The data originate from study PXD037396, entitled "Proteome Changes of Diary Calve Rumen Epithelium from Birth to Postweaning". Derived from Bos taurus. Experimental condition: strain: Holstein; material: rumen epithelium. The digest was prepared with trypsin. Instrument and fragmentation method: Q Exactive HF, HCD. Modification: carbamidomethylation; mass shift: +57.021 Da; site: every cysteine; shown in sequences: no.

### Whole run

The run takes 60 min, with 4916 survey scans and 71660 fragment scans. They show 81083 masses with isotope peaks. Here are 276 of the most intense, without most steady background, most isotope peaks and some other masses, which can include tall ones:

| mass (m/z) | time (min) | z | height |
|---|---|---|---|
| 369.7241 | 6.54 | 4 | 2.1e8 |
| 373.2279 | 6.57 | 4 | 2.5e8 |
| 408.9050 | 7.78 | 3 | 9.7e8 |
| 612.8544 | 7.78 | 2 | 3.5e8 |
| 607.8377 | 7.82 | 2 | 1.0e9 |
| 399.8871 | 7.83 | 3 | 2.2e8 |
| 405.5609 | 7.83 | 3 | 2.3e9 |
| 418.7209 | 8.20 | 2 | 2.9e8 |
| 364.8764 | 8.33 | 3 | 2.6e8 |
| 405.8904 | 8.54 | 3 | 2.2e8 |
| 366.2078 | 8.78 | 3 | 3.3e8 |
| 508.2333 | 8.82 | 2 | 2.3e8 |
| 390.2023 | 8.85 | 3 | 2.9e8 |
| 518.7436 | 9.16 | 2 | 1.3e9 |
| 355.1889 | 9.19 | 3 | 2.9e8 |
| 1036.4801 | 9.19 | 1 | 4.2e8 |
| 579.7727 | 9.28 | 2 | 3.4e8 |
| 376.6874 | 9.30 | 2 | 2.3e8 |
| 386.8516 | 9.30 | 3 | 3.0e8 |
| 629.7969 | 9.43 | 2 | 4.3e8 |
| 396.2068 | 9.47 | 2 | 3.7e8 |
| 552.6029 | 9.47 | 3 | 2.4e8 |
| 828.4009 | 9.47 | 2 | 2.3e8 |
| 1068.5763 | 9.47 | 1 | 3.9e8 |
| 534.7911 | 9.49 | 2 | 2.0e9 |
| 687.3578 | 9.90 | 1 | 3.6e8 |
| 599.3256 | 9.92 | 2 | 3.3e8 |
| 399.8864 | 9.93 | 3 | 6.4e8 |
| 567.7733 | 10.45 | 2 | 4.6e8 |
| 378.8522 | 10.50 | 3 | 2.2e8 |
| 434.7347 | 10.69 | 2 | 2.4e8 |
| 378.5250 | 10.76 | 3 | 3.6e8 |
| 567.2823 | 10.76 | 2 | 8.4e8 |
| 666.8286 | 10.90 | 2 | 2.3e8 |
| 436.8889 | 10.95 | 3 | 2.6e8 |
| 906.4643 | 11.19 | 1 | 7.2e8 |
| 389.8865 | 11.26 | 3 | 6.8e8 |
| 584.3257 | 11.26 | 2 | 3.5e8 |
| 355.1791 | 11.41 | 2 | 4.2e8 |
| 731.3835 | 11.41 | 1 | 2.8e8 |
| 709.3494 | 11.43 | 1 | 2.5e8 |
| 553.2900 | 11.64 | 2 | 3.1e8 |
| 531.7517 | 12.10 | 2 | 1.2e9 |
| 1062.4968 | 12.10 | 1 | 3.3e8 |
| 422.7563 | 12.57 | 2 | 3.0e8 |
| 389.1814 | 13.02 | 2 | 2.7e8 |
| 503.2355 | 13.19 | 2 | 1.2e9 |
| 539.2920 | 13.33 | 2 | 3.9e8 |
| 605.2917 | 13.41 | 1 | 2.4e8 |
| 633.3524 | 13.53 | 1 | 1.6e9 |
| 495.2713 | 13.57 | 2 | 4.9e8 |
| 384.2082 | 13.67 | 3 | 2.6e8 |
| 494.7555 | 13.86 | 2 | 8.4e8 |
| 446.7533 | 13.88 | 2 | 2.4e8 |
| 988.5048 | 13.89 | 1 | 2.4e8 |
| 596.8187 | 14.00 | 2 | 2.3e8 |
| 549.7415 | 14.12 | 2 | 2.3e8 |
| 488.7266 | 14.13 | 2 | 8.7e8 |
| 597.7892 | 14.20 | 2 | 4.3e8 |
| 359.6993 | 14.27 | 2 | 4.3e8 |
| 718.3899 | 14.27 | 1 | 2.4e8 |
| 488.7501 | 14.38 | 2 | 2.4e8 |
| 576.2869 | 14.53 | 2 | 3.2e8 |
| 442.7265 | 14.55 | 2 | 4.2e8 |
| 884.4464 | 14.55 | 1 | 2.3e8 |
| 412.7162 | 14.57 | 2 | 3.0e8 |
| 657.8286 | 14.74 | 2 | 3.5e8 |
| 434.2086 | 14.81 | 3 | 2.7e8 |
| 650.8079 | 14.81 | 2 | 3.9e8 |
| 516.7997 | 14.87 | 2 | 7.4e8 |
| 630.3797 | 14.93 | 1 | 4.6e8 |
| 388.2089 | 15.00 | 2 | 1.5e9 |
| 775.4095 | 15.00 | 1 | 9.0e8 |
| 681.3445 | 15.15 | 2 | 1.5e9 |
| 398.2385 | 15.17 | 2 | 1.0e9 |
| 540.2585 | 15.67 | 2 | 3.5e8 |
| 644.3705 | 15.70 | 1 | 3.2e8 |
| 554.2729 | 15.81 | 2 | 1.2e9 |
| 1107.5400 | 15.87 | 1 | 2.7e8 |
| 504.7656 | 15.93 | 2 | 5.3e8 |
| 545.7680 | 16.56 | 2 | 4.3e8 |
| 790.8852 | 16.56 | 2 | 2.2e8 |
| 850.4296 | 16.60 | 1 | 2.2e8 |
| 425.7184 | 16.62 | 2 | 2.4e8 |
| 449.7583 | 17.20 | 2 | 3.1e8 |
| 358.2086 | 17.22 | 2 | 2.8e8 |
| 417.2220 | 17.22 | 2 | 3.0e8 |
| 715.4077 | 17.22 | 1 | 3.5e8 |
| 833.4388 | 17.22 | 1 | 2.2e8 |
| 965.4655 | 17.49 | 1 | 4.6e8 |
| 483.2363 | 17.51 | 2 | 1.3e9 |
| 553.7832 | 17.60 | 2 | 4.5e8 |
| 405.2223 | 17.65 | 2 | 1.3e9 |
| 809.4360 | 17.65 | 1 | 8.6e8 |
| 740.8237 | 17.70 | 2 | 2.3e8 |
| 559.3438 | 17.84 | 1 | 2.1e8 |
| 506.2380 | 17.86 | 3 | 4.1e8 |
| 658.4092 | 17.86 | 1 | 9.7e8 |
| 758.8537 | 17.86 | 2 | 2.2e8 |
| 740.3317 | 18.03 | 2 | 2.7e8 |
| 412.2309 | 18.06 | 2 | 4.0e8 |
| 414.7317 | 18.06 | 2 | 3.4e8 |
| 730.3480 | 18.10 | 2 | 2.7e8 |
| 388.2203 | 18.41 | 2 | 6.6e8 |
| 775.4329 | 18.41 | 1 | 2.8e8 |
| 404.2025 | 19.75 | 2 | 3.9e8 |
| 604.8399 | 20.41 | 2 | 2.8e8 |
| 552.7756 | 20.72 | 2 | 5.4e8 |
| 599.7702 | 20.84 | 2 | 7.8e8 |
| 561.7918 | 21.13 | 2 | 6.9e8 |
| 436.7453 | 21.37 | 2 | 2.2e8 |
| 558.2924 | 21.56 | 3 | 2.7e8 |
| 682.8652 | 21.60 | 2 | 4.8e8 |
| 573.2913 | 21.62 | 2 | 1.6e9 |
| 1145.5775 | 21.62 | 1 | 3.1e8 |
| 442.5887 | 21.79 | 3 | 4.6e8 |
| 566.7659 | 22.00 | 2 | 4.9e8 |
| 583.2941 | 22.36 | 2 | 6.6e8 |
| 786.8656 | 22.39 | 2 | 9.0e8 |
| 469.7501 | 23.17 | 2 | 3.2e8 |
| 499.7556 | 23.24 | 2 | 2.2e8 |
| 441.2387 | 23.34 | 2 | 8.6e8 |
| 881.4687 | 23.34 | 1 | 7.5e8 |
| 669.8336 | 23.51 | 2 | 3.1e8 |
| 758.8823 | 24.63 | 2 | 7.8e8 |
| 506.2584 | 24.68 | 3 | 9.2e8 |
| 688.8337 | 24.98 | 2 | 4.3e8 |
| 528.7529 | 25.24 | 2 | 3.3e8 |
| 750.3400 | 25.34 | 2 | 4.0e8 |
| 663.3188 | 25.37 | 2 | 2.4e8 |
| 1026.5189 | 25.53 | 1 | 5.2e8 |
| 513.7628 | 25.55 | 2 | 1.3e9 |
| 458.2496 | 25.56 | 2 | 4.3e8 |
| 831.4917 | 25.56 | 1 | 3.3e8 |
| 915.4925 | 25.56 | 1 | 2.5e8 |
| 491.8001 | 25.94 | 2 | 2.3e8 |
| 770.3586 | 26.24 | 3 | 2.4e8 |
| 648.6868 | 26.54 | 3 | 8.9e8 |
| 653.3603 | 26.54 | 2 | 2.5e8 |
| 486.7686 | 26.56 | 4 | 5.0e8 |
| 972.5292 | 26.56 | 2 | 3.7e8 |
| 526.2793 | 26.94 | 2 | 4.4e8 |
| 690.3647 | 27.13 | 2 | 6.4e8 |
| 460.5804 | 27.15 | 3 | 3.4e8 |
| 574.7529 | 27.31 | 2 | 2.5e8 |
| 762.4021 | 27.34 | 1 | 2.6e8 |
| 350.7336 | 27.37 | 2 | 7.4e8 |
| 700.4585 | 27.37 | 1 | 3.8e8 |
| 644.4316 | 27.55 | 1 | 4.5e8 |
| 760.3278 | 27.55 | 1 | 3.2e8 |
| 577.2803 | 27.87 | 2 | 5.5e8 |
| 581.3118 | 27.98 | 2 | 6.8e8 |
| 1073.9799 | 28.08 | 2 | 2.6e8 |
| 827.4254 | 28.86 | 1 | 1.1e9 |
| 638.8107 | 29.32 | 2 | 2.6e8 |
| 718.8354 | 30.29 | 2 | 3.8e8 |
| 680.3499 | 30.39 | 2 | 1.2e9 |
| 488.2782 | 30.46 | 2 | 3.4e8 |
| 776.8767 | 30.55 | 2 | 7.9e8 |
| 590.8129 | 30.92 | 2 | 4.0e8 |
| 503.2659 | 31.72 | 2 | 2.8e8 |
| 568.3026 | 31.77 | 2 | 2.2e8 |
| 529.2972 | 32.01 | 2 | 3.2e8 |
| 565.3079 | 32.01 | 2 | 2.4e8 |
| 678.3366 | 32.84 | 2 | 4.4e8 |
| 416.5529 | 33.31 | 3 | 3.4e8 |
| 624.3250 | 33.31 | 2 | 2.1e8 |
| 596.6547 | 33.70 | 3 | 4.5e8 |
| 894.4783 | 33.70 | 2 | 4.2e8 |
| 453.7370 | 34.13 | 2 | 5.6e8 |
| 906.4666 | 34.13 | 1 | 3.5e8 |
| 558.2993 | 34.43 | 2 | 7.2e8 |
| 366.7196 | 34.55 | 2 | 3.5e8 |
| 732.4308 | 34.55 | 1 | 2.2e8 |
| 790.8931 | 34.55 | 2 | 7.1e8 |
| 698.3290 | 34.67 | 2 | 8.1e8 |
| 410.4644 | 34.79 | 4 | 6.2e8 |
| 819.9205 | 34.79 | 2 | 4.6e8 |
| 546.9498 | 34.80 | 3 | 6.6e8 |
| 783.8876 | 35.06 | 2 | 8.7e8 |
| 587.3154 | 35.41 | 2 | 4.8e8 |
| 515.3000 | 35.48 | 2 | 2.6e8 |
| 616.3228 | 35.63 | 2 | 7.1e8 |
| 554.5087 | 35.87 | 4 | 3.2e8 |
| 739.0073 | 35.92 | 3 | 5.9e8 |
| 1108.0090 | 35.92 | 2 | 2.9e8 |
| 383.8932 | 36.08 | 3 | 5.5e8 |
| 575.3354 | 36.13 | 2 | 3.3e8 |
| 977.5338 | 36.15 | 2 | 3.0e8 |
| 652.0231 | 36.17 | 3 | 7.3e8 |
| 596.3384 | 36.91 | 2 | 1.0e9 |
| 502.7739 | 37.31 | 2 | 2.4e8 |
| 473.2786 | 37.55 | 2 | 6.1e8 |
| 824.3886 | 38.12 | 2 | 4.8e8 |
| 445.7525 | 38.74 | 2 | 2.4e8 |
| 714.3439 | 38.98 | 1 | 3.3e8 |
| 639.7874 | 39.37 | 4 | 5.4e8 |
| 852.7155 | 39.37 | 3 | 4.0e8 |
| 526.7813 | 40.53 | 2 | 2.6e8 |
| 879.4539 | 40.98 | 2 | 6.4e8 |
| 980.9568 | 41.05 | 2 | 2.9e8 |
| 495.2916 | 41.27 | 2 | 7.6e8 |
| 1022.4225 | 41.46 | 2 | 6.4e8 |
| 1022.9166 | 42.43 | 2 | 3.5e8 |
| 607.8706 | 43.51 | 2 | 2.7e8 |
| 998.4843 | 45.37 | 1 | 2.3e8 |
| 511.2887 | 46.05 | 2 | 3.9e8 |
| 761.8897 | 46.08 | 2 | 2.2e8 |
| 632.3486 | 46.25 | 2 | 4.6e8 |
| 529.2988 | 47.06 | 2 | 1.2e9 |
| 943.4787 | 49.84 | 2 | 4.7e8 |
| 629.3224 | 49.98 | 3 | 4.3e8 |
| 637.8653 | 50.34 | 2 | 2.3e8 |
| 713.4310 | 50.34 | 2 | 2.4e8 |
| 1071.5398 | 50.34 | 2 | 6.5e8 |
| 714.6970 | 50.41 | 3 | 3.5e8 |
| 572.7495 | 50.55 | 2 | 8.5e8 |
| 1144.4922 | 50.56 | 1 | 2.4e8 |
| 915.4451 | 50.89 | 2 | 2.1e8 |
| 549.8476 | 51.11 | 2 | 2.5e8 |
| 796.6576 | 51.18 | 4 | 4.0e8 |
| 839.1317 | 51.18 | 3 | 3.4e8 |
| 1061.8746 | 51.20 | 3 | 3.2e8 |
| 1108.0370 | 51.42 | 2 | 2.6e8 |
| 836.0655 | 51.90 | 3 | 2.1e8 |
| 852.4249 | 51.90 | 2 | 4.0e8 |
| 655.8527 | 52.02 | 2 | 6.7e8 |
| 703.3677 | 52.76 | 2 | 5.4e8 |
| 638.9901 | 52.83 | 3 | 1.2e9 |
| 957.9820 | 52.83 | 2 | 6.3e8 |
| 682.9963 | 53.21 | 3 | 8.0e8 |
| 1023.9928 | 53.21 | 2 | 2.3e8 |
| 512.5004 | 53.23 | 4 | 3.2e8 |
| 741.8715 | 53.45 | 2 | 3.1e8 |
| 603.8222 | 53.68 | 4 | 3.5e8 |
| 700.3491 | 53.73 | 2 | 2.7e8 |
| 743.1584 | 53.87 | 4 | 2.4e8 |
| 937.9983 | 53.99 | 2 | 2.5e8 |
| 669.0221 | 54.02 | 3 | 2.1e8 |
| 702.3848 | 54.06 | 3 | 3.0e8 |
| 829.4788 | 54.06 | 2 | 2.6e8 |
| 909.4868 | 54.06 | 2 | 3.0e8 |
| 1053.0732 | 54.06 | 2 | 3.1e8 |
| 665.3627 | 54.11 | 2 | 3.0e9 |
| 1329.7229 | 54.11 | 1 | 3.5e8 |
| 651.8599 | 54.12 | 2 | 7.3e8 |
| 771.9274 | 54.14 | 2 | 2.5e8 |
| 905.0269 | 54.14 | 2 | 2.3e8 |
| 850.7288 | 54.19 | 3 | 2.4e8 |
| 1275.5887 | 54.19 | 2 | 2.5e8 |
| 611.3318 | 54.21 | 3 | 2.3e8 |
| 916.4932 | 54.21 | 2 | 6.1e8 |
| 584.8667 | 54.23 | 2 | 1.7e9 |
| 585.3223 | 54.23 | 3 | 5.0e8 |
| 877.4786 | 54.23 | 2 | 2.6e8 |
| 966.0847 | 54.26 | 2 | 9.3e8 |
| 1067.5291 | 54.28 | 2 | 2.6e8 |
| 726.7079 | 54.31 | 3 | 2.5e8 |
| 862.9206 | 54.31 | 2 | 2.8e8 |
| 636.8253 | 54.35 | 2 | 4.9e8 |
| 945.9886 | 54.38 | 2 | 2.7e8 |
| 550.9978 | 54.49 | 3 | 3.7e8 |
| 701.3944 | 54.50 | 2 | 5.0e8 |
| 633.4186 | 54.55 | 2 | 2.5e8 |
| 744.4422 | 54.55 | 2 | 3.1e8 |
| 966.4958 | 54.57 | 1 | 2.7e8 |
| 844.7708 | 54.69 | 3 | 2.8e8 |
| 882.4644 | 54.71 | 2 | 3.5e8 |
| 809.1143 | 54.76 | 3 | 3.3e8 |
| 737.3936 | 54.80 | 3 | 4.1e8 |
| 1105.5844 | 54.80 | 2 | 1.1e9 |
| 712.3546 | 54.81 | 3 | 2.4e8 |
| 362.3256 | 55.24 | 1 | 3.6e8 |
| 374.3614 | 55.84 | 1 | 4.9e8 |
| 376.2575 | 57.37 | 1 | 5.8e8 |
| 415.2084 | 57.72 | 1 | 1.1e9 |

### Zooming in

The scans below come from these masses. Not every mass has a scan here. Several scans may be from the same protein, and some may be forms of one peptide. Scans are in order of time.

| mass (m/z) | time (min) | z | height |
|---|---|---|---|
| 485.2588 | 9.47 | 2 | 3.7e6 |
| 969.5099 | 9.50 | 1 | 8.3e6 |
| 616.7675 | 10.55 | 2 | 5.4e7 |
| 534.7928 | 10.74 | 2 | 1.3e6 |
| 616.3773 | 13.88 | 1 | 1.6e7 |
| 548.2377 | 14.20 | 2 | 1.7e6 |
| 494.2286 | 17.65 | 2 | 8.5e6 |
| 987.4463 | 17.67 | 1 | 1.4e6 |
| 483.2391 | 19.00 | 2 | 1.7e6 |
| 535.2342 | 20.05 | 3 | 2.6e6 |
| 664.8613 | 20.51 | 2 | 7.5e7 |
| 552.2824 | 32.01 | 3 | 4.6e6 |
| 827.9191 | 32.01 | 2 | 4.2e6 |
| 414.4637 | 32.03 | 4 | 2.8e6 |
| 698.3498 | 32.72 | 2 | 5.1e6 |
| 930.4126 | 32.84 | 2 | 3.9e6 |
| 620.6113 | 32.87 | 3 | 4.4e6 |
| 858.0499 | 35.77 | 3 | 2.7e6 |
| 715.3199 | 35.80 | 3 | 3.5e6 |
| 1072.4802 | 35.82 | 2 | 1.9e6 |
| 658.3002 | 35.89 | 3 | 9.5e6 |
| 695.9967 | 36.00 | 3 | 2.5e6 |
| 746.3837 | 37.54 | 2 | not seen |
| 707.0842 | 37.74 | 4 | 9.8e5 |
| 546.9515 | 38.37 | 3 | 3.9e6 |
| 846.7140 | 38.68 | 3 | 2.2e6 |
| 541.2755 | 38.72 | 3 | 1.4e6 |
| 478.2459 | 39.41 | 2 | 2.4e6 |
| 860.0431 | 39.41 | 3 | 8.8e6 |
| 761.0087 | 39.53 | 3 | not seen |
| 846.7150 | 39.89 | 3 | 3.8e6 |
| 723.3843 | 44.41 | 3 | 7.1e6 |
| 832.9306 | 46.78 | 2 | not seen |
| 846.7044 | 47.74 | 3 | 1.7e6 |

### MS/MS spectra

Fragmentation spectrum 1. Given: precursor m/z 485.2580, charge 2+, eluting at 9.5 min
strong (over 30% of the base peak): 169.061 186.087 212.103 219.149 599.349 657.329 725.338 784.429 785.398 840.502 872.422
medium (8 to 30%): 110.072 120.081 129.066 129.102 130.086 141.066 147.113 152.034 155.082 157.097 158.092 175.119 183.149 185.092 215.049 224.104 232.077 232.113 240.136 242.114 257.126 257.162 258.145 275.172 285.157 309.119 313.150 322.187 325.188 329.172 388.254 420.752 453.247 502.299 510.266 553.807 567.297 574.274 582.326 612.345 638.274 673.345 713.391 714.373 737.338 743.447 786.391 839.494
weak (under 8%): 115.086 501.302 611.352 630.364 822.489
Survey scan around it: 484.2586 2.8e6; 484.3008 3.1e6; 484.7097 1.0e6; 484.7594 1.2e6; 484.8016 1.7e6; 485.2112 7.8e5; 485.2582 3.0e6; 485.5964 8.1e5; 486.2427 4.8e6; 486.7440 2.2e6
Shortlist:
- GQANPNLQK | 99%
From: Carbonic anhydrase 1 (CA1, Q1LZA1)
Fragment annotation: y(1)-H2O = 129.102, y(1)-NH3 = 130.086, y(1) = 147.113, a(2) = 158.092, b(2)-NH3 = 169.061, b(2) = 186.087, b(3) = 257.126, y(2)-H2O = 257.162, y(2)-NH3 = 258.145, y(2) = 275.172, PNL internal = 325.188, y(3) = 388.254, PNLQ internal = 453.247, y(4) = 502.299, y(5)-NH3 = 582.326, y(5) = 599.349, y(6) = 713.391, y(7) = 784.429

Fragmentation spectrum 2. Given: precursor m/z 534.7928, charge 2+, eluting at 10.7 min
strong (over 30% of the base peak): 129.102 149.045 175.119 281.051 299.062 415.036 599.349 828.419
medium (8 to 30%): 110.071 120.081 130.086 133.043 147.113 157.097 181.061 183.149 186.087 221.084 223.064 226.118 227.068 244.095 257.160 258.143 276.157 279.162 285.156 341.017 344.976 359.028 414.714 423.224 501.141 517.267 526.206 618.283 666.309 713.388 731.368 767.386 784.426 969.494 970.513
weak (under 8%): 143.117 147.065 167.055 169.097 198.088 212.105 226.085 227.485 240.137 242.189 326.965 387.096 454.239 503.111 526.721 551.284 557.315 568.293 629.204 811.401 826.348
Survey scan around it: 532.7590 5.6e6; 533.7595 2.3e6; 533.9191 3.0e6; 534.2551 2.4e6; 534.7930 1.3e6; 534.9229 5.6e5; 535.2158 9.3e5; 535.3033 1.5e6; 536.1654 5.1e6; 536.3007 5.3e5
Against scan 1, this peptide measures about 99.07 Da heavier. Recurring here: scan 1's y(1), y(5), y(6) and y(7). Shifted by that mass: that scan's b(2) to 285.156 (b(3) here).
Shortlist:
- VGQANPNLQK | 99%
From: Carbonic anhydrase 1 (CA1, Q1LZA1)
Fragment annotation: a(2) = 129.102, y(1)-NH3 = 130.086, y(1) = 147.113, b(2) = 157.097, a(3) = 257.160, y(2)-NH3 = 258.143, b(3) = 285.156, y(5) = 599.349, y(6) = 713.388, y(7) = 784.426, y(9) = 969.494

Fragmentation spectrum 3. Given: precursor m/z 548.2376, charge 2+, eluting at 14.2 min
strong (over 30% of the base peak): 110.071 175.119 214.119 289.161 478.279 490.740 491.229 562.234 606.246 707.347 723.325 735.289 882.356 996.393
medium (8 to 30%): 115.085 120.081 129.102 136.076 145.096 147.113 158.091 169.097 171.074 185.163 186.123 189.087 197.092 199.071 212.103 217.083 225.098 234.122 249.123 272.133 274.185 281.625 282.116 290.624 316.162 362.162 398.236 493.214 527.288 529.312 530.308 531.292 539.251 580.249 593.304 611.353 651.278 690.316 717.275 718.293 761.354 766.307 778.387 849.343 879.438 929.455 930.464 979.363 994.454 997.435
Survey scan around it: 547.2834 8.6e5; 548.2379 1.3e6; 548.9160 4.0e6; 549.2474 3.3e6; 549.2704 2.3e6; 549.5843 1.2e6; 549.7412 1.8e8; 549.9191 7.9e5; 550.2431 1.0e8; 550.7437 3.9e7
Shortlist:
- VNFEDSDNR | 99%
From: Carbonic anhydrase 1 (CA1, Q1LZA1)
Fragment annotation: imm(F) = 120.081, y(1)-NH3 = 158.091, y(1) = 175.119, a(2) = 186.123, b(2)-NH3 = 197.092, b(2) = 214.119, y(2)-NH3 = 272.133, y(2) = 289.161, y(5) = 606.246, y(6)-H2O = 717.275, y(6) = 735.289, y(7) = 882.356, y(8) = 996.393

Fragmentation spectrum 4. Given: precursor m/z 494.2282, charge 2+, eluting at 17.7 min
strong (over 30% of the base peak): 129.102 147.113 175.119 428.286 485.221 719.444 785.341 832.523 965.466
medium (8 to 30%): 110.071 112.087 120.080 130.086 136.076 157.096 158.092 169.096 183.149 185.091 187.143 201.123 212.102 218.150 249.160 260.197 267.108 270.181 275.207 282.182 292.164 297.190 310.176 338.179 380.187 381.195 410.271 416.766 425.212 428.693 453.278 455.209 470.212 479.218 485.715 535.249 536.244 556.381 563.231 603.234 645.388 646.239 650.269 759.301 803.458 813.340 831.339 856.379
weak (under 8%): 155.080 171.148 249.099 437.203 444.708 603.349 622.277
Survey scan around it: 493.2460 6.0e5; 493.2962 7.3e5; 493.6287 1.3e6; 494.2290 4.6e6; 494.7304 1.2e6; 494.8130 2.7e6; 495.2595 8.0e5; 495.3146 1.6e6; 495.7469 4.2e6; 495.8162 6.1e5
Shortlist:
- GGPLSESYR + a sodium ion in place of a proton (+21.982 Da) (site open) | 90%
From: Carbonic anhydrase 1 (CA1, Q1LZA1)
Fragment annotation: imm(R-NH3) = 112.087, imm(Y) = 136.076, y(1)-NH3 = 158.092, y(1) = 175.119, b(3) = 212.102, y(2) = 338.179, y(3) = 425.212, y(7)-NH3++ = 428.693, y(7)++ = 437.203, precursor-H2O++ = 485.221, precursor-NH3++ = 485.715, a(6) = 535.249, b(6) = 563.231, a(7) = 622.277, y(5)-NH3 = 646.239, b(7) = 650.269, a(8) = 785.341, b(8) = 813.340, y(7)-NH3 = 856.379

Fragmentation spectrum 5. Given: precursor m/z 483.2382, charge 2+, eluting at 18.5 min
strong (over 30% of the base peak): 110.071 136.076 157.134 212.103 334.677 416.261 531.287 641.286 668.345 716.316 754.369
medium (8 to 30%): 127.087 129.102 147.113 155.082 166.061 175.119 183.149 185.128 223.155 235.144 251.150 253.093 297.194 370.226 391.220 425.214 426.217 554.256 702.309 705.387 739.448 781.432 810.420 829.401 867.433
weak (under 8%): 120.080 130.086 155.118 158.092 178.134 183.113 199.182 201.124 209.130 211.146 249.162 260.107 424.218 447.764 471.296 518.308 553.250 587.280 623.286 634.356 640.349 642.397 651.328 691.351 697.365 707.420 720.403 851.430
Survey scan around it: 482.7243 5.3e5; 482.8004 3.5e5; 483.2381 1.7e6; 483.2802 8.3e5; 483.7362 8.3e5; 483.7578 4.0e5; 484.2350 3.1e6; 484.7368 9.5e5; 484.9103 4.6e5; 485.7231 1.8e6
Against scan 4, the neutral mass is about 21.98 Da lighter. Recurring here: that scan's b(3), y(1) and y(3). Moved by the same mass, divided by the ion's charge: scan 4's y(7)++ to 426.217.
Shortlist:
- GGPLSESYR | 99%
From: Carbonic anhydrase 1 (CA1, Q1LZA1)
Fragment annotation: imm(Y) = 136.076, y(1)-NH3 = 158.092, y(1) = 175.119, b(3) = 212.103, y(3) = 425.214, y(7)++ = 426.217, y(4) = 554.256, y(5) = 641.286, y(6) = 754.369, y(7) = 851.430

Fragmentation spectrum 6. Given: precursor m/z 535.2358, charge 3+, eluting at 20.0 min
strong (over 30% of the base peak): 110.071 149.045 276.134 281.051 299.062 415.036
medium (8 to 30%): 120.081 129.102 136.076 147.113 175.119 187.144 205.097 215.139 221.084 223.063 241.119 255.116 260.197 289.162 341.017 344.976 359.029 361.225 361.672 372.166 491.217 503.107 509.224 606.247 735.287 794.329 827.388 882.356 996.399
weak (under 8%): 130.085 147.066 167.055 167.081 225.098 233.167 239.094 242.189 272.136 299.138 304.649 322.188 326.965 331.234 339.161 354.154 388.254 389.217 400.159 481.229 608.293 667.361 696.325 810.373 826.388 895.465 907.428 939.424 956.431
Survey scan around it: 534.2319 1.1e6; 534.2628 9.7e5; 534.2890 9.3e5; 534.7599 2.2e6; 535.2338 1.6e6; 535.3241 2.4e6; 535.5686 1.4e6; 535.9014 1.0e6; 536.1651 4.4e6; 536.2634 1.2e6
Against scan 3, this peptide measures about 508.22 Da heavier. Shared peaks include scan 3's y(1), y(2), y(5), y(6), y(7) and y(8).
Shortlist:
- HSFHVNFEDSDNR | 99%
From: Carbonic anhydrase 1 (CA1, Q1LZA1)
Fragment annotation: imm(H) = 110.071, imm(F) = 120.081, y(1) = 175.119, b(2) = 225.098, b(4)++ = 255.116, y(2)-NH3 = 272.136, y(2) = 289.162, b(5)++ = 304.649, b(3)-H2O = 354.154, b(6)++ = 361.672, b(3) = 372.166, a(4) = 481.229, y(4) = 491.217, b(4) = 509.224, y(5) = 606.247, b(5) = 608.293, y(6) = 735.287, y(7) = 882.356, y(8) = 996.399

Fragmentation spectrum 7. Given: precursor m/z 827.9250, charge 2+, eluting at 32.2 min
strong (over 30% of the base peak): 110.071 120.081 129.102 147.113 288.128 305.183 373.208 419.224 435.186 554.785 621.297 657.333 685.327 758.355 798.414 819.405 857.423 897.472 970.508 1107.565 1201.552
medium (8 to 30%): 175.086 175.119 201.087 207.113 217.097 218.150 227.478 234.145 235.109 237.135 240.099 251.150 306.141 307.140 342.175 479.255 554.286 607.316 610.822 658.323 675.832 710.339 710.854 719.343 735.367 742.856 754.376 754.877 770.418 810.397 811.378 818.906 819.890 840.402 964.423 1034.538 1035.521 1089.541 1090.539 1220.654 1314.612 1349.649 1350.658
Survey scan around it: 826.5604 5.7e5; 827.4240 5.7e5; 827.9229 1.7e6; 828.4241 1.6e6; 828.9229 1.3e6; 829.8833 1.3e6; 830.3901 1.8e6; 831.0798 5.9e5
Shortlist:
- FSAELHLVHW[Oxidation]NSAK | 90%
From: Carbonic anhydrase 1 (CA1, Q1LZA1)
Fragment annotation: imm(H) = 110.071, imm(F) = 120.081, y(1)-H2O = 129.102, y(1) = 147.113, AE internal = 201.087, a(2) = 207.113, b(2)-H2O = 217.097, y(2) = 218.150, b(2) = 235.109, VH internal = 237.135, LH internal = 251.150, y(3) = 305.183, b(3) = 306.141, y(4) = 419.224, b(4) = 435.186, y(9)++ = 554.286, y(9)++ iso1 = 554.785, y(10)++ = 610.822, y(5) = 621.297, a(6) = 657.333, b(11)++ = 675.832, b(6) = 685.327, b(12)-H2O++ = 710.339, b(12)++ = 719.343, y(13)++ = 754.376, b(13)++ = 754.877, y(6) = 758.355, a(7) = 770.418, b(7) = 798.414, precursor-H2O++ = 818.906, precursor-NH3++ = 819.405, y(7)-NH3 = 840.402, y(7) = 857.423, b(8) = 897.472, y(8) = 970.508, b(9) = 1034.538, y(9)-H2O = 1089.541, y(9)-NH3 = 1090.539, y(9) = 1107.565, y(10) = 1220.654, b(11) = 1350.658

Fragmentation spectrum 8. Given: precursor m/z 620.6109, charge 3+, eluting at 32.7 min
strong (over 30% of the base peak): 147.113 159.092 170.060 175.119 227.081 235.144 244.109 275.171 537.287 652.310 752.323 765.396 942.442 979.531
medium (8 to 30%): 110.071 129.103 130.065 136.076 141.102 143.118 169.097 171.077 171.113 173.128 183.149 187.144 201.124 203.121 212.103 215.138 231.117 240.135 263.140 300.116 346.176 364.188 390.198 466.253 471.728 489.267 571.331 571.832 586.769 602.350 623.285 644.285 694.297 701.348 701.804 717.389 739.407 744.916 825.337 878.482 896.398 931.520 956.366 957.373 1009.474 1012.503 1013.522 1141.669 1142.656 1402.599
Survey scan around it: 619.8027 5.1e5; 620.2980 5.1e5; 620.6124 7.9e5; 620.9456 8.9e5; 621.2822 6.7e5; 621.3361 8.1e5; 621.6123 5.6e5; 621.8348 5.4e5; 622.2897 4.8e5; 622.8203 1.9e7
Shortlist:
- WGITDDCGSEHLVDGAK | 99%
From: Carbonic anhydrase 1 (CA1, Q1LZA1)
Fragment annotation: imm(H) = 110.071, y(1)-H2O = 129.103, y(1) = 147.113, imm(W) = 159.092, y(2)-NH3 = 201.124, b(2) = 244.109, y(3) = 275.171, y(4) = 390.198, y(5) = 489.267, y(11)++ = 586.769, y(6) = 602.350, y(12)++ = 644.285, y(13)++ = 701.804, y(7) = 739.407, y(14)++ = 752.323, y(10) = 1012.503, y(13) = 1402.599

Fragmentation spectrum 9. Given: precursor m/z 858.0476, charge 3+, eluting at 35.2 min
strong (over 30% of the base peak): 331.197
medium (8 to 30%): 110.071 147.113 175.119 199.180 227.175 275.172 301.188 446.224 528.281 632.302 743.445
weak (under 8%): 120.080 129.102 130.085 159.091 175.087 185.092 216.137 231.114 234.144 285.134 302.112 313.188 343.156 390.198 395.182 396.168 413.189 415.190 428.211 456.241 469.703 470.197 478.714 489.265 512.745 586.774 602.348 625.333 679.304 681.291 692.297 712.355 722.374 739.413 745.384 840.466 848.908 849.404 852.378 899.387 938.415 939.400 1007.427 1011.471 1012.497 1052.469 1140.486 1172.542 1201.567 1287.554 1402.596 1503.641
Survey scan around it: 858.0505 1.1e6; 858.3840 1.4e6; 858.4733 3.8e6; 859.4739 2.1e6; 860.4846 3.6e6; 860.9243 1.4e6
Against scan 8, the neutral mass is about 712.31 Da heavier. Recurring here: that scan's y(3), y(4), y(5), y(6), y(7), y(10), y(11)++ and y(13).
Shortlist:
- QFHFHW[Oxidation]GITDDCGSEHLVDGAK | 75%
From: Carbonic anhydrase 1 (CA1, Q1LZA1), if the peptide is right
Fragment annotation: imm(H) = 110.071, imm(F) = 120.080, y(1)-H2O = 129.102, y(1)-NH3 = 130.085, y(1) = 147.113, imm(W) = 159.091, y(3) = 275.172, y(4) = 390.198, b(3)-H2O = 395.182, b(3)-NH3 = 396.168, b(3) = 413.189, b(7)-H2O++ = 469.703, b(7)-NH3++ = 470.197, b(7)++ = 478.714, y(5) = 489.265, y(11)++ = 586.774, y(6) = 602.348, b(5)-H2O = 679.304, b(11)-NH3++ = 692.297, y(7)-NH3 = 722.374, y(7) = 739.413, precursor-NH3+++ = 852.378, b(6) = 899.387, y(17)++ = 938.415, b(7)-NH3 = 939.400, y(10) = 1012.497, b(8)-NH3 = 1052.469, b(19)-H2O++ = 1140.486, y(11) = 1172.542, y(12) = 1287.554, y(13) = 1402.596, y(14) = 1503.641

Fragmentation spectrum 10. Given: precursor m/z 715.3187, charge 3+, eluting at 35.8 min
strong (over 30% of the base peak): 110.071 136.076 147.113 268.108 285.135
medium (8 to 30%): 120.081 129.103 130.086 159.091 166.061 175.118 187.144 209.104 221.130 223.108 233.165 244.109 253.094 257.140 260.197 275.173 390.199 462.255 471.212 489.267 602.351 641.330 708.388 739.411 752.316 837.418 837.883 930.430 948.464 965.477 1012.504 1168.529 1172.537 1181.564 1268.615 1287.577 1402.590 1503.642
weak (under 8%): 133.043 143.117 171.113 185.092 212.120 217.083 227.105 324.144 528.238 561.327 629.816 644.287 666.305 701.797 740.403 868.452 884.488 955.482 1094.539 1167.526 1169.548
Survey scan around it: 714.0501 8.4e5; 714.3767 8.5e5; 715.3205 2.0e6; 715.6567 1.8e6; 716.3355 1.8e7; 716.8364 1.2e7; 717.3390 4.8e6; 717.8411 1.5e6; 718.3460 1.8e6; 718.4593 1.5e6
Against scan 8, this peptide measures about 284.12 Da heavier. Shared peaks include that scan's y(5), y(6), y(7), y(10), y(12)++, y(13), y(13)++ and y(14)++. Shifted by that mass: that scan's b(2) to 528.238 (b(4) here).
Shortlist:
- FHWGITDDCGSEHLVDGAK | 99%
From: Carbonic anhydrase 1 (CA1, Q1LZA1)
Fragment annotation: imm(H) = 110.071, imm(F) = 120.081, y(1)-H2O = 129.103, y(1)-NH3 = 130.086, imm(C(cam)) = 133.043, GI-CO internal = 143.117, y(1) = 147.113, imm(W) = 159.091, GI internal = 171.113, TD internal = 217.083, b(3)-H2O++ = 227.105, WG internal = 244.109, a(2) = 257.140, y(3) = 275.173, b(2) = 285.135, HW internal = 324.144, y(4) = 390.199, b(3) = 471.212, y(5) = 489.267, b(4) = 528.238, y(6) = 602.351, y(12)++ = 644.287, y(13)++ = 701.797, y(7) = 739.411, y(14)++ = 752.316, y(8) = 868.452, y(9) = 955.482, y(10) = 1012.504, y(11) = 1172.537, y(12) = 1287.577, y(13) = 1402.590, y(14) = 1503.642

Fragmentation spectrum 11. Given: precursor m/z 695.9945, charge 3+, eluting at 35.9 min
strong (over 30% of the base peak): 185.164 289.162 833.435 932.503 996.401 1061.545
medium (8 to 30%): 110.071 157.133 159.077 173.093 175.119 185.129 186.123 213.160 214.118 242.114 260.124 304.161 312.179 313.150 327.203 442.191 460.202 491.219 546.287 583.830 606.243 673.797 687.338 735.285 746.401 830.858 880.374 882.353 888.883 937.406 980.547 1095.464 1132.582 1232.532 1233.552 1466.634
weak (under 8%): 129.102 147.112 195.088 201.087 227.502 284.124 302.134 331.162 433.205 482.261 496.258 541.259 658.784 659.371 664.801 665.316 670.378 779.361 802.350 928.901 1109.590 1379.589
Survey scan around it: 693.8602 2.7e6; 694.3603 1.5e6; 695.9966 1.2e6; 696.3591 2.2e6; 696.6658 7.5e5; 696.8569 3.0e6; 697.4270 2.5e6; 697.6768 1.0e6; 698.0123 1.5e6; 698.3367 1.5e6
Against scan 6, this peptide measures about 482.28 Da heavier. Recurring here: scan 6's y(1), y(2), y(4), y(5), y(6), y(7) and y(8). Shifted by that mass, divided by the ion's charge: that scan's b(4)++ to 496.258 (b(9)++ here).
Shortlist:
- IVNVGHSFHVNFEDSDNR | 99%
From: Carbonic anhydrase 1 (CA1, Q1LZA1)
Fragment annotation: imm(H) = 110.071, y(1) = 175.119, a(2) = 185.164, b(2) = 213.160, y(2) = 289.162, b(3) = 327.203, y(4) = 491.219, b(9)++ = 496.258, y(5) = 606.243, y(6) = 735.285, y(13)++ = 802.350, y(14)++ = 830.858, y(7) = 882.353, y(16)-NH3++ = 928.901, y(16)++ = 937.406, y(8) = 996.401, y(9) = 1095.464, y(10) = 1232.532, y(11) = 1379.589, y(12) = 1466.634

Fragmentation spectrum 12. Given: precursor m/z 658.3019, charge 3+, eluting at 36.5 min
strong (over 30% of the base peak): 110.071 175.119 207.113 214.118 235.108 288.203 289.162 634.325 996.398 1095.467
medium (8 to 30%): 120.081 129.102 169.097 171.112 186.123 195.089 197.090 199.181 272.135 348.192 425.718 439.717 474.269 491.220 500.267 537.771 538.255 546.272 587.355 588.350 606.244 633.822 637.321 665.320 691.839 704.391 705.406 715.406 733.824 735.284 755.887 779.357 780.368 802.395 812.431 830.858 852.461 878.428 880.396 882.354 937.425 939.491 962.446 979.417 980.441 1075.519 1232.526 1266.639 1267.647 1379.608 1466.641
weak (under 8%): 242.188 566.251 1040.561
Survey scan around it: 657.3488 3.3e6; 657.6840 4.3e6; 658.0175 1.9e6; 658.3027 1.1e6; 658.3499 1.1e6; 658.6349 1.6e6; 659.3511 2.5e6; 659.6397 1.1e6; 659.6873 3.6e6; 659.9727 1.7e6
Compared with scan 11, the neutral mass is about 113.08 Da lighter. Recurring here: scan 11's y(7), y(8), y(9), y(10), y(11), y(12), y(14)++ and y(16)++. Moved by the same mass, divided by the ion's charge: that scan's b(3) to 214.118 (b(2) here), b(9)++ to 439.717 (b(8)++ here).
Shortlist:
- VNVGHSFHVNFEDSDNR | 99%
From: Carbonic anhydrase 1 (CA1, Q1LZA1)
Fragment annotation: imm(H) = 110.071, imm(F) = 120.081, y(1) = 175.119, a(2) = 186.123, GH internal = 195.089, b(2)-NH3 = 197.090, SF-CO internal = 207.113, b(2) = 214.118, SF internal = 235.108, y(2)-NH3 = 272.135, y(2) = 289.162, b(8)++ = 439.717, y(4) = 491.220, b(10)++ = 546.272, y(5) = 606.244, y(12)++ = 733.824, y(6) = 735.284, y(14)++ = 830.858, b(8) = 878.428, y(15)++ = 880.396, y(7) = 882.354, y(16)++ = 937.425, y(8) = 996.398, y(9) = 1095.467, y(10) = 1232.526, y(11) = 1379.608, y(12) = 1466.641

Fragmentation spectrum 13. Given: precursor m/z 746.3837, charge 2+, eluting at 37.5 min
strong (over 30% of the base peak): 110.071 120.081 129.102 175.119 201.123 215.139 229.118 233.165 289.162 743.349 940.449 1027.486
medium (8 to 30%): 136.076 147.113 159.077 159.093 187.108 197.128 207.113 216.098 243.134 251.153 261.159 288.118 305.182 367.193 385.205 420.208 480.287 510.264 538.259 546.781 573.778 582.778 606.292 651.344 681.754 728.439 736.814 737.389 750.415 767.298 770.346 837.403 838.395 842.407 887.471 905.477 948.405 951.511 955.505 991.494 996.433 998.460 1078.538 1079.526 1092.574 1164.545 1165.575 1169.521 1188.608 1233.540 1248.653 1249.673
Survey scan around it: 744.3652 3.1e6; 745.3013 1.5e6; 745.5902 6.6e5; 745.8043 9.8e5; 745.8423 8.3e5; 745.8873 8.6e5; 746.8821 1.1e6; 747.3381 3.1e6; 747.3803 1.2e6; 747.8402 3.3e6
Shortlist:
- SAELHLVHWNSAK | 99%
From: Carbonic anhydrase 1 (CA1, Q1LZA1)
Fragment annotation: imm(H) = 110.071, y(1)-H2O = 129.102, y(1) = 147.113, b(2) = 159.077, imm(W) = 159.093, y(2)-NH3 = 201.123, b(3) = 288.118, y(3) = 305.182, a(5) = 510.264, b(5) = 538.259, b(6) = 651.344, precursor-H2O++ = 737.389, b(7) = 750.415, b(8) = 887.471

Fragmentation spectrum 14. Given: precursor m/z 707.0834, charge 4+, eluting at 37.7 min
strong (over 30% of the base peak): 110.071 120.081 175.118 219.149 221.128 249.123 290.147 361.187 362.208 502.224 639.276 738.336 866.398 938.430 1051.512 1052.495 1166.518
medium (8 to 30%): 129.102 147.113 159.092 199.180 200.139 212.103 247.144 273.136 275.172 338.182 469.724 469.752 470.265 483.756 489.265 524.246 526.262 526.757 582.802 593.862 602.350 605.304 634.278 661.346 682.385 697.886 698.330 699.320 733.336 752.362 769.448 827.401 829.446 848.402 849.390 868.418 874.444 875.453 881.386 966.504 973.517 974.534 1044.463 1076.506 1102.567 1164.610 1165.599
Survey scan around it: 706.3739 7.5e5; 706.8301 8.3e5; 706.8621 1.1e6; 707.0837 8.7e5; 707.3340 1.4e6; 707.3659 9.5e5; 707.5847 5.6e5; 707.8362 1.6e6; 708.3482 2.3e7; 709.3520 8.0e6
Relative to scan 10, this peptide measures about 681.37 Da heavier. Recurring here: that scan's y(1), y(3), y(5) and y(6). Shifted by that mass: that scan's b(2) to 966.504 (b(7) here).
Shortlist:
- LRQFHFHWGITDDCGSEHLVDGAK | 90%
From: Carbonic anhydrase 1 (CA1, Q1LZA1)
Fragment annotation: imm(H) = 110.071, imm(F) = 120.081, y(1)-H2O = 129.102, y(1) = 147.113, imm(W) = 159.092, y(2)-H2O = 200.139, y(7)+++ = 247.144, y(3) = 275.172, b(7)++ = 483.756, y(5) = 489.265, y(6) = 602.350, b(9)++ = 605.304, b(5) = 682.385, b(13)++ = 827.401, b(6) = 829.446, b(7) = 966.504
Another precursor seems to contribute: FVNWQVDGEYR, 2+, precursor 706.83. Ions: y(1) = 175.118, y(2) = 338.182, b(3) = 361.187, y(4) = 524.246, y(5) = 639.276, y(6) = 738.336, y(7) = 866.398, y(9) = 1166.518

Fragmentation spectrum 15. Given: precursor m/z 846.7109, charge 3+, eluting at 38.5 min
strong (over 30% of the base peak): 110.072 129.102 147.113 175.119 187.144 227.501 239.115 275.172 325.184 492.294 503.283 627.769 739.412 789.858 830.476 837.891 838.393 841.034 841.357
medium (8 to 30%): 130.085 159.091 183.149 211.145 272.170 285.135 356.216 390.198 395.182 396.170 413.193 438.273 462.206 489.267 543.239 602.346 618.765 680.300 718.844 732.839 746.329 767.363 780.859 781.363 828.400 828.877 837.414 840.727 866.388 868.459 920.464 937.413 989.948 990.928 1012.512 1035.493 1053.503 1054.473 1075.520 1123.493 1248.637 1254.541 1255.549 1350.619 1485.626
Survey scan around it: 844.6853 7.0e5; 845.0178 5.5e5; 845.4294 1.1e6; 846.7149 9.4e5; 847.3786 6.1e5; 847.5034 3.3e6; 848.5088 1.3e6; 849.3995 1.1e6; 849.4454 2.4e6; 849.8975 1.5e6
Shortlist:
- QFHFHWGITD[Dehydrated]DCGSEHLVDGAK | 30%
- QFHFHWGITDD[Dehydrated]CGSEHLVDGAK | 30%
- QFHFHWGIT[Dehydrated]DDCGSEHLVDGAK | 30%
The doubt is over which residue is modified.
From: Carbonic anhydrase 1 (CA1, Q1LZA1)
Fragment annotation (first sequence): imm(H) = 110.072, y(1)-H2O = 129.102, y(1)-NH3 = 130.085, y(1) = 147.113, imm(W) = 159.091, y(3) = 275.172, y(4) = 390.198, b(3)-H2O = 395.182, b(3)-NH3 = 396.170, b(3) = 413.193, b(7)-NH3++ = 462.206, y(5) = 489.267, b(4)-NH3 = 543.239, y(6) = 602.346, b(5)-NH3 = 680.300, y(7) = 739.412, precursor-NH3+++ = 841.034, b(6)-NH3 = 866.388, y(8) = 868.459, y(18)++ = 989.948, y(10) = 1012.512, b(8)-H2O = 1035.493, b(8) = 1053.503, y(19)-H2O++ = 1054.473, b(19)-H2O++ = 1123.493, y(14) = 1485.626

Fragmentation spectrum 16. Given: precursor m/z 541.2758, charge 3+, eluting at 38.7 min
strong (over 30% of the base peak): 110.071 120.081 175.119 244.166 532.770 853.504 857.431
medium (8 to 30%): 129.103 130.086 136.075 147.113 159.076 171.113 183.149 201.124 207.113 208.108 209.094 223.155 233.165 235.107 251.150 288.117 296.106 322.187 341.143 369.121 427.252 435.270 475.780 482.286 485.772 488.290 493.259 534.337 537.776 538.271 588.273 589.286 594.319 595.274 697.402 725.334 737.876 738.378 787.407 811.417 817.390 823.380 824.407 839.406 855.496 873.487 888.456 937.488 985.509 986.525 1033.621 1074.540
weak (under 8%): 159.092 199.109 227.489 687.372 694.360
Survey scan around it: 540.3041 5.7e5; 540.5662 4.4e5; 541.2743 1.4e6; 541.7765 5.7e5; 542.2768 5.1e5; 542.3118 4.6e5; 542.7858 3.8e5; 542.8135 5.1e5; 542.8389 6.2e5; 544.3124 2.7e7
Against scan 7, this peptide measures about 33.03 Da lighter. Recurring here: that scan's b(2) and y(1). Shifted by that mass: that scan's y(5) to 588.273, y(6) to 725.334, y(7) to 824.407, y(8) to 937.488, y(9) to 1074.540.
Shortlist:
- FSAELHLVHWN[Ammonia-loss]SAK | 65%
From: Carbonic anhydrase 1 (CA1, Q1LZA1), if the peptide is right
Fragment annotation: imm(H) = 110.071, imm(F) = 120.081, y(1)-H2O = 129.103, y(1)-NH3 = 130.086, y(1) = 147.113, imm(W) = 159.092, y(2)-NH3 = 201.124, a(2) = 207.113, b(2) = 235.107, SAE internal = 288.117, y(9)++ = 537.776, y(5) = 588.273, y(10)++ = 594.319, y(12)++ = 694.360, y(6) = 725.334, y(13)++ = 737.876, y(7) = 824.407, y(8) = 937.488, y(9) = 1074.540

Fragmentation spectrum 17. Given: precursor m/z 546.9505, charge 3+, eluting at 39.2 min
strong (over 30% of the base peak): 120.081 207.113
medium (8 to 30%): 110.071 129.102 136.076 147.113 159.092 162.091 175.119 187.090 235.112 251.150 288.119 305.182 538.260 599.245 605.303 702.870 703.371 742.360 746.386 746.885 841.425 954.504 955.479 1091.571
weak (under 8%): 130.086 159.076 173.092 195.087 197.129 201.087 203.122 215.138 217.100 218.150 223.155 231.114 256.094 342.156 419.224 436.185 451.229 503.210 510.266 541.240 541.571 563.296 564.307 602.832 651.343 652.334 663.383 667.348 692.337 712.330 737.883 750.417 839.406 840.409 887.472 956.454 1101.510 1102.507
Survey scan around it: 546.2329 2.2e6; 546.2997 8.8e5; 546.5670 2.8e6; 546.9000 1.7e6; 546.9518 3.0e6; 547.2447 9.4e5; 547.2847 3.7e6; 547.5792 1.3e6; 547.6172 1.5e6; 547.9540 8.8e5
Compared with scan 7, this peptide measures about 16.01 Da lighter. Recurring here: scan 7's b(2), y(1), y(2), y(3) and y(4). Shifted by that mass: scan 7's y(5) to 605.303, y(6) to 742.360, y(7) to 841.425, y(8) to 954.504, y(9) to 1091.571.
Shortlist:
- FSAELHLVHWNSAK | 99%
From: Carbonic anhydrase 1 (CA1, Q1LZA1)
Fragment annotation: imm(H) = 110.071, imm(F) = 120.081, y(1)-H2O = 129.102, y(1)-NH3 = 130.086, y(1) = 147.113, SA internal = 159.076, imm(W) = 159.092, AE-CO internal = 173.092, AE internal = 201.087, a(2) = 207.113, b(2)-H2O = 217.100, y(2) = 218.150, LH-CO internal = 223.155, b(2) = 235.112, LH internal = 251.150, SAE internal = 288.119, y(3) = 305.182, y(4) = 419.224, AELH internal = 451.229, y(10)++ = 602.832, y(5) = 605.303, y(11)++ = 667.348, y(12)++ = 702.870, y(12)++ iso1 = 703.371, y(13)-NH3++ = 737.883, y(6) = 742.360, y(13)++ = 746.386, y(13)++ iso1 = 746.885, y(7) = 841.425, y(8) = 954.504, y(9) = 1091.571
Another precursor seems to contribute: GHFWVGDELYCEK, 3+, precursor 547.25. Ions: b(2) = 195.087, b(3) = 342.156, y(3) = 436.185, y(4) = 599.245, y(5) = 712.330

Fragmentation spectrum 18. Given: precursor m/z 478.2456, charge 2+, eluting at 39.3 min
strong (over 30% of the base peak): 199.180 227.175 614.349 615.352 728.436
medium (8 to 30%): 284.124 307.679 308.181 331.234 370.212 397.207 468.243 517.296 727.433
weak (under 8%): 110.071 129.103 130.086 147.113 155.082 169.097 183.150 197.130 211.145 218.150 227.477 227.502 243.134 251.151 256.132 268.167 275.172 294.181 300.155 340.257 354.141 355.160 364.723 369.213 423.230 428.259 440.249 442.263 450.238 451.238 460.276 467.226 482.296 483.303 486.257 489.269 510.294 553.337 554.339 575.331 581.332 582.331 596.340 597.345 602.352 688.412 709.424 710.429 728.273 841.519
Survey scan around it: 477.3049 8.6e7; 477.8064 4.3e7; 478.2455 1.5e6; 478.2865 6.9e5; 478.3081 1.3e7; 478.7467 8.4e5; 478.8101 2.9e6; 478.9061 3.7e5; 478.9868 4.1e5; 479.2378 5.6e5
Against scan 8, the neutral mass is about 904.33 Da lighter. Shared peaks include scan 8's y(1), y(3), y(5) and y(6).
Shortlist:
- SEHLVDGAK | 75%
From: Carbonic anhydrase 1 (CA1, Q1LZA1), if the peptide is right
Fragment annotation: imm(H) = 110.071, y(1)-H2O = 129.103, y(1)-NH3 = 130.086, y(1) = 147.113, y(2) = 218.150, y(3) = 275.172, b(3) = 354.141, y(7)++ = 370.212, b(4) = 467.226, y(5) = 489.269, y(6) = 602.352

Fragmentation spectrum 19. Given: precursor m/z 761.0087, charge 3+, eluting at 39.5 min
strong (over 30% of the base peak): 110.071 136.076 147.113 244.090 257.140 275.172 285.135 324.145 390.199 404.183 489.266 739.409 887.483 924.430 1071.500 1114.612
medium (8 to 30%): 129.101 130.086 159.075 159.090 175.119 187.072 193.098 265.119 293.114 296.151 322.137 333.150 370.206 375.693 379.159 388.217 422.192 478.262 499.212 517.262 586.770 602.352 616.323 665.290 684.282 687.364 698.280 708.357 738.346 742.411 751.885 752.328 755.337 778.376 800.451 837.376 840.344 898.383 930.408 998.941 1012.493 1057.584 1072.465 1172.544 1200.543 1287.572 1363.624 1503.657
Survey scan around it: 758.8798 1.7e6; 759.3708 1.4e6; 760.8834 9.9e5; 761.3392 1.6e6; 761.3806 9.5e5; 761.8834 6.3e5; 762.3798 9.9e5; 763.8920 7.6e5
Relative to scan 10, this peptide measures about 137.07 Da heavier. The peaks in common include scan 10's y(5), y(6), y(7), y(10), y(11), y(12), y(14) and y(14)++.
Shortlist:
- HFHWGITDDCGSEHLVDGAK | 99%
From: Carbonic anhydrase 1 (CA1, Q1LZA1)
Fragment annotation: imm(H) = 110.071, y(1)-H2O = 129.101, y(1)-NH3 = 130.086, y(1) = 147.113, imm(W) = 159.090, DGA internal = 244.090, a(2) = 257.140, y(3) = 275.172, b(2) = 285.135, b(5)-H2O++ = 324.145, b(5)++ = 333.150, y(7)++ = 370.206, y(4) = 390.199, b(3)-H2O = 404.183, b(3) = 422.192, y(5) = 489.266, y(11)++ = 586.770, y(6) = 602.352, b(5) = 665.290, b(12)-H2O++ = 698.280, y(7) = 739.409, y(14)++ = 752.328, precursor-NH3+++ = 755.337, b(6) = 778.376, y(16)++ = 837.376, b(14)++ = 840.344, y(17)++ = 930.408, y(18)++ = 998.941, y(10) = 1012.493, y(19)++ = 1072.465, y(11) = 1172.544, y(12) = 1287.572, y(14) = 1503.657

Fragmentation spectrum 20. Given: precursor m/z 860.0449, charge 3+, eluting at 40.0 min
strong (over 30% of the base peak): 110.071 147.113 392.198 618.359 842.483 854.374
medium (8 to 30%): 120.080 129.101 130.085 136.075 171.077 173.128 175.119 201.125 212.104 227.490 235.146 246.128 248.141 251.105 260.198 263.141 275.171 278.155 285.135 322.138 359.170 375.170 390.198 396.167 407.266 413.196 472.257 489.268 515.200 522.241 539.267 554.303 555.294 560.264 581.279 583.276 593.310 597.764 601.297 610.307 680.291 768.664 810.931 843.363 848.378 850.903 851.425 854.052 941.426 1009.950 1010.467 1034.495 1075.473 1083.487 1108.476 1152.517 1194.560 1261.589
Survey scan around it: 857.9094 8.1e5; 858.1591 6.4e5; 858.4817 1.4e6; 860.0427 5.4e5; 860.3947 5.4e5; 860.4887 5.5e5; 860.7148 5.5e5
Shortlist:
- QFHFHWGITDDCGSEHLVDGAK with a sodium ion in place of a proton (+21.982 Da); the site is not settled | 40%
From: Carbonic anhydrase 1 (CA1, Q1LZA1), if the peptide is right
Fragment annotation: imm(H) = 110.071, imm(F) = 120.080, y(1)-H2O = 129.101, y(1)-NH3 = 130.085, y(1) = 147.113, y(2)-NH3 = 201.125, a(2) = 248.141, y(3) = 275.171, y(4) = 390.198, b(3)-NH3 = 396.167, b(3) = 413.196, y(5) = 489.268, b(4) = 560.264, y(11)++ = 597.764, b(5)-NH3 = 680.291, y(16)++ = 848.378, precursor-H2O+++ = 854.052, precursor-NH3+++ = 854.374, y(18)++ = 1009.950, y(10) = 1034.495, y(19)++ = 1083.487

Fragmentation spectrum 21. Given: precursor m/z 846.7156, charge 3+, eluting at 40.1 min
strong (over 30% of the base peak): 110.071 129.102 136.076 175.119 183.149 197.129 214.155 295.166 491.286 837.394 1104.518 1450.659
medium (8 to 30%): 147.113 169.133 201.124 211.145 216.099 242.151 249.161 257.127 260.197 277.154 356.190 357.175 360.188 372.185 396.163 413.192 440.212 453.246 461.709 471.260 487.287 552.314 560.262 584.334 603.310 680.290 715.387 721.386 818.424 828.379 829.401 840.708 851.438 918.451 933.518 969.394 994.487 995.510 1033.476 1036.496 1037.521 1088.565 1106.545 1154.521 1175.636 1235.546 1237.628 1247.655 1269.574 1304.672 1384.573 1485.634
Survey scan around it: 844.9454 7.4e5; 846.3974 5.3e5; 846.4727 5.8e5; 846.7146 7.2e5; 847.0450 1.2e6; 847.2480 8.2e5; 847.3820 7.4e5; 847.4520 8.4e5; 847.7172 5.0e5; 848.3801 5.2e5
Shortlist:
- QFHFHWGITDDCGSEHLVD[Dehydrated]GAK | 85%
From: Carbonic anhydrase 1 (CA1, Q1LZA1)
Fragment annotation: imm(H) = 110.071, y(1)-H2O = 129.102, y(1) = 147.113, y(2)-NH3 = 201.124, y(4) = 372.185, b(3)-NH3 = 396.163, b(3) = 413.192, y(5)-H2O = 453.246, b(7)-H2O++ = 461.709, y(5) = 471.260, b(4) = 560.262, y(6) = 584.334, b(5)-NH3 = 680.290, y(7) = 721.386, y(16)++ = 828.379, precursor-H2O+++ = 840.708, b(16)-NH3++ = 969.394, y(10) = 994.487, b(8)-NH3 = 1036.496, y(11) = 1154.521, b(10) = 1269.574, y(13) = 1384.573, y(14) = 1485.634

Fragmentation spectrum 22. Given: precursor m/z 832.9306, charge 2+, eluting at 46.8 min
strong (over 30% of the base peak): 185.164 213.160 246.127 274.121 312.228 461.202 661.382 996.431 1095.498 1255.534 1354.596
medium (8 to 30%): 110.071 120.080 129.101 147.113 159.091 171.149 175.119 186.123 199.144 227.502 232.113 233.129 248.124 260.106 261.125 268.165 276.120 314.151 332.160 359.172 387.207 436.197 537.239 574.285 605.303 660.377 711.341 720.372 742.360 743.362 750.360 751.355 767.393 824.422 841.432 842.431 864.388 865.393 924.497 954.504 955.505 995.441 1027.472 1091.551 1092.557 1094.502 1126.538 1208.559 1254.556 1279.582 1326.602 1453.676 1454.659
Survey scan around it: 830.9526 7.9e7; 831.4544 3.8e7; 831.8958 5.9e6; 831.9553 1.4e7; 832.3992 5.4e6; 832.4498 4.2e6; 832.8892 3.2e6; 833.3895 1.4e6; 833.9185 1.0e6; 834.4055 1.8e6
Compared with scan 17, this peptide measures about 26.02 Da heavier. Shared peaks include that scan's y(1), y(5), y(6), y(7) and y(8). Moved by the same mass: scan 17's b(2) to 261.125.
Shortlist:
- [Delta:H(2)C(2)]-FSAELHLVHWNSAK | 85%
From: Carbonic anhydrase 1 (CA1, Q1LZA1)
Fragment annotation: imm(H) = 110.071, imm(F) = 120.080, y(1)-H2O = 129.101, y(1) = 147.113, imm(W) = 159.091, a(2) = 233.129, b(2) = 261.125, b(3)-H2O = 314.151, b(3) = 332.160, b(4) = 461.202, b(5) = 574.285, y(5) = 605.303, b(6) = 711.341, y(6) = 742.360, b(13)-NH3++ = 751.355, b(7) = 824.422, y(7) = 841.432, y(8) = 954.504

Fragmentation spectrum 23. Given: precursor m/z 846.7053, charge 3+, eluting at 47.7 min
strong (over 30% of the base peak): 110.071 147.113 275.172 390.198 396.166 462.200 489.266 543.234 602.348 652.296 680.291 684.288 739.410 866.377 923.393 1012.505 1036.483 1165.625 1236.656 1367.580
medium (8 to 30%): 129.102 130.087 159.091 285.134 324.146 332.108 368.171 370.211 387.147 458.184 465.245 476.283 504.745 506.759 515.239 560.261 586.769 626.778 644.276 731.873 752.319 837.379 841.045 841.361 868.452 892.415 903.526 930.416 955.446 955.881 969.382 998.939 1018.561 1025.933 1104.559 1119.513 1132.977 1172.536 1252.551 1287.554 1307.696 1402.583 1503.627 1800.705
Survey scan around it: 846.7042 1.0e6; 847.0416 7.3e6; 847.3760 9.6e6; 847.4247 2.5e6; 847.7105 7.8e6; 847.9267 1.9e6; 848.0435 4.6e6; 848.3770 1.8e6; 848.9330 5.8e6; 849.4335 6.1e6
Shortlist: none found

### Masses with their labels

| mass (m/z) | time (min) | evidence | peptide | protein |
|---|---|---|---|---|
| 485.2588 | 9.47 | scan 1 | GQANPNLQK | CA1 |
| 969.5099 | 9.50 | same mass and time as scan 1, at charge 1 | GQANPNLQK | CA1 |
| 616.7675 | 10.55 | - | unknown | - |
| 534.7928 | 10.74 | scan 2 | VGQANPNLQK | CA1 |
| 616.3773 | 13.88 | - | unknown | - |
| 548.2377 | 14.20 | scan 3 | VNFEDSDNR | CA1 |
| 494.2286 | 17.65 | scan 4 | GGPLSESYR, carrying a sodium ion in place of a proton (+21.982 Da) at an undetermined site | CA1 |
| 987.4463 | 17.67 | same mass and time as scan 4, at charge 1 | GGPLSESYR with a sodium ion in place of a proton (+21.982 Da); the site is not settled | CA1 |
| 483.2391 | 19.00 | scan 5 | GGPLSESYR | CA1 |
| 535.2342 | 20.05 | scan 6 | HSFHVNFEDSDNR | CA1 |
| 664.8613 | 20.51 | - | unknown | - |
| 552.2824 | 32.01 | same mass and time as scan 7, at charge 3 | FSAELHLVHW[Oxidation]NSAK | CA1 |
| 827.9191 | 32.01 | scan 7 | FSAELHLVHW[Oxidation]NSAK | CA1 |
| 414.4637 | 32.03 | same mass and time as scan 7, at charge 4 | FSAELHLVHW[Oxidation]NSAK | CA1 |
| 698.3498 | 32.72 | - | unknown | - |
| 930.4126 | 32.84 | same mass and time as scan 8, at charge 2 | WGITDDCGSEHLVDGAK | CA1 |
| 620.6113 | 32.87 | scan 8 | WGITDDCGSEHLVDGAK | CA1 |
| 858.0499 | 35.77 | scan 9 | QFHFHW[Oxidation]GITDDCGSEHLVDGAK (uncertain) | CA1, if the peptide is right |
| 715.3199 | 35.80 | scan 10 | FHWGITDDCGSEHLVDGAK | CA1 |
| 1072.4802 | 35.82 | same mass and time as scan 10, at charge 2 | FHWGITDDCGSEHLVDGAK | CA1 |
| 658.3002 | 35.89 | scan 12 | VNVGHSFHVNFEDSDNR | CA1 |
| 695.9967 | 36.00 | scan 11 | IVNVGHSFHVNFEDSDNR | CA1 |
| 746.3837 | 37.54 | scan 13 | SAELHLVHWNSAK | CA1 |
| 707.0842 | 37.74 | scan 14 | LRQFHFHWGITDDCGSEHLVDGAK | CA1 |
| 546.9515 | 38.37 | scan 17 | FSAELHLVHWNSAK | CA1 |
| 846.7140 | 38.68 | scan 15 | QFHFHWGITD[Dehydrated]DCGSEHLVDGAK (site uncertain) | CA1 |
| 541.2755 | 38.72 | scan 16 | FSAELHLVHWN[Ammonia-loss]SAK (uncertain) | CA1, if the peptide is right |
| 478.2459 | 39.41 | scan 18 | SEHLVDGAK (uncertain) | CA1, if the peptide is right |
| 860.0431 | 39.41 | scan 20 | QFHFHWGITDDCGSEHLVDGAK with a sodium ion in place of a proton (+21.982 Da); the site is not settled (only a guess) | CA1, if the peptide is right |
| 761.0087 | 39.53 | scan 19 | HFHWGITDDCGSEHLVDGAK | CA1 |
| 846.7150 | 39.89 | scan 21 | QFHFHWGITDDCGSEHLVD[Dehydrated]GAK | CA1 |
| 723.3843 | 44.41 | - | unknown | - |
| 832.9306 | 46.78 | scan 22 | [Delta:H(2)C(2)]-FSAELHLVHWNSAK | CA1 |
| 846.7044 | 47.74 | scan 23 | unknown | - |

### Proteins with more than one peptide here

- Scans 1, 2, 3, 4, 5, 6, 7, 8, 10, 11, 12, 13, 14, 15, 17, 19, 21 and 22: 14 peptides of Carbonic anhydrase 1 (CA1, Q1LZA1). These scans cover residues 60-77, 82-128 and 151-160 of its 261 residues. Scans 9, 16, 18 and 20 may belong here too.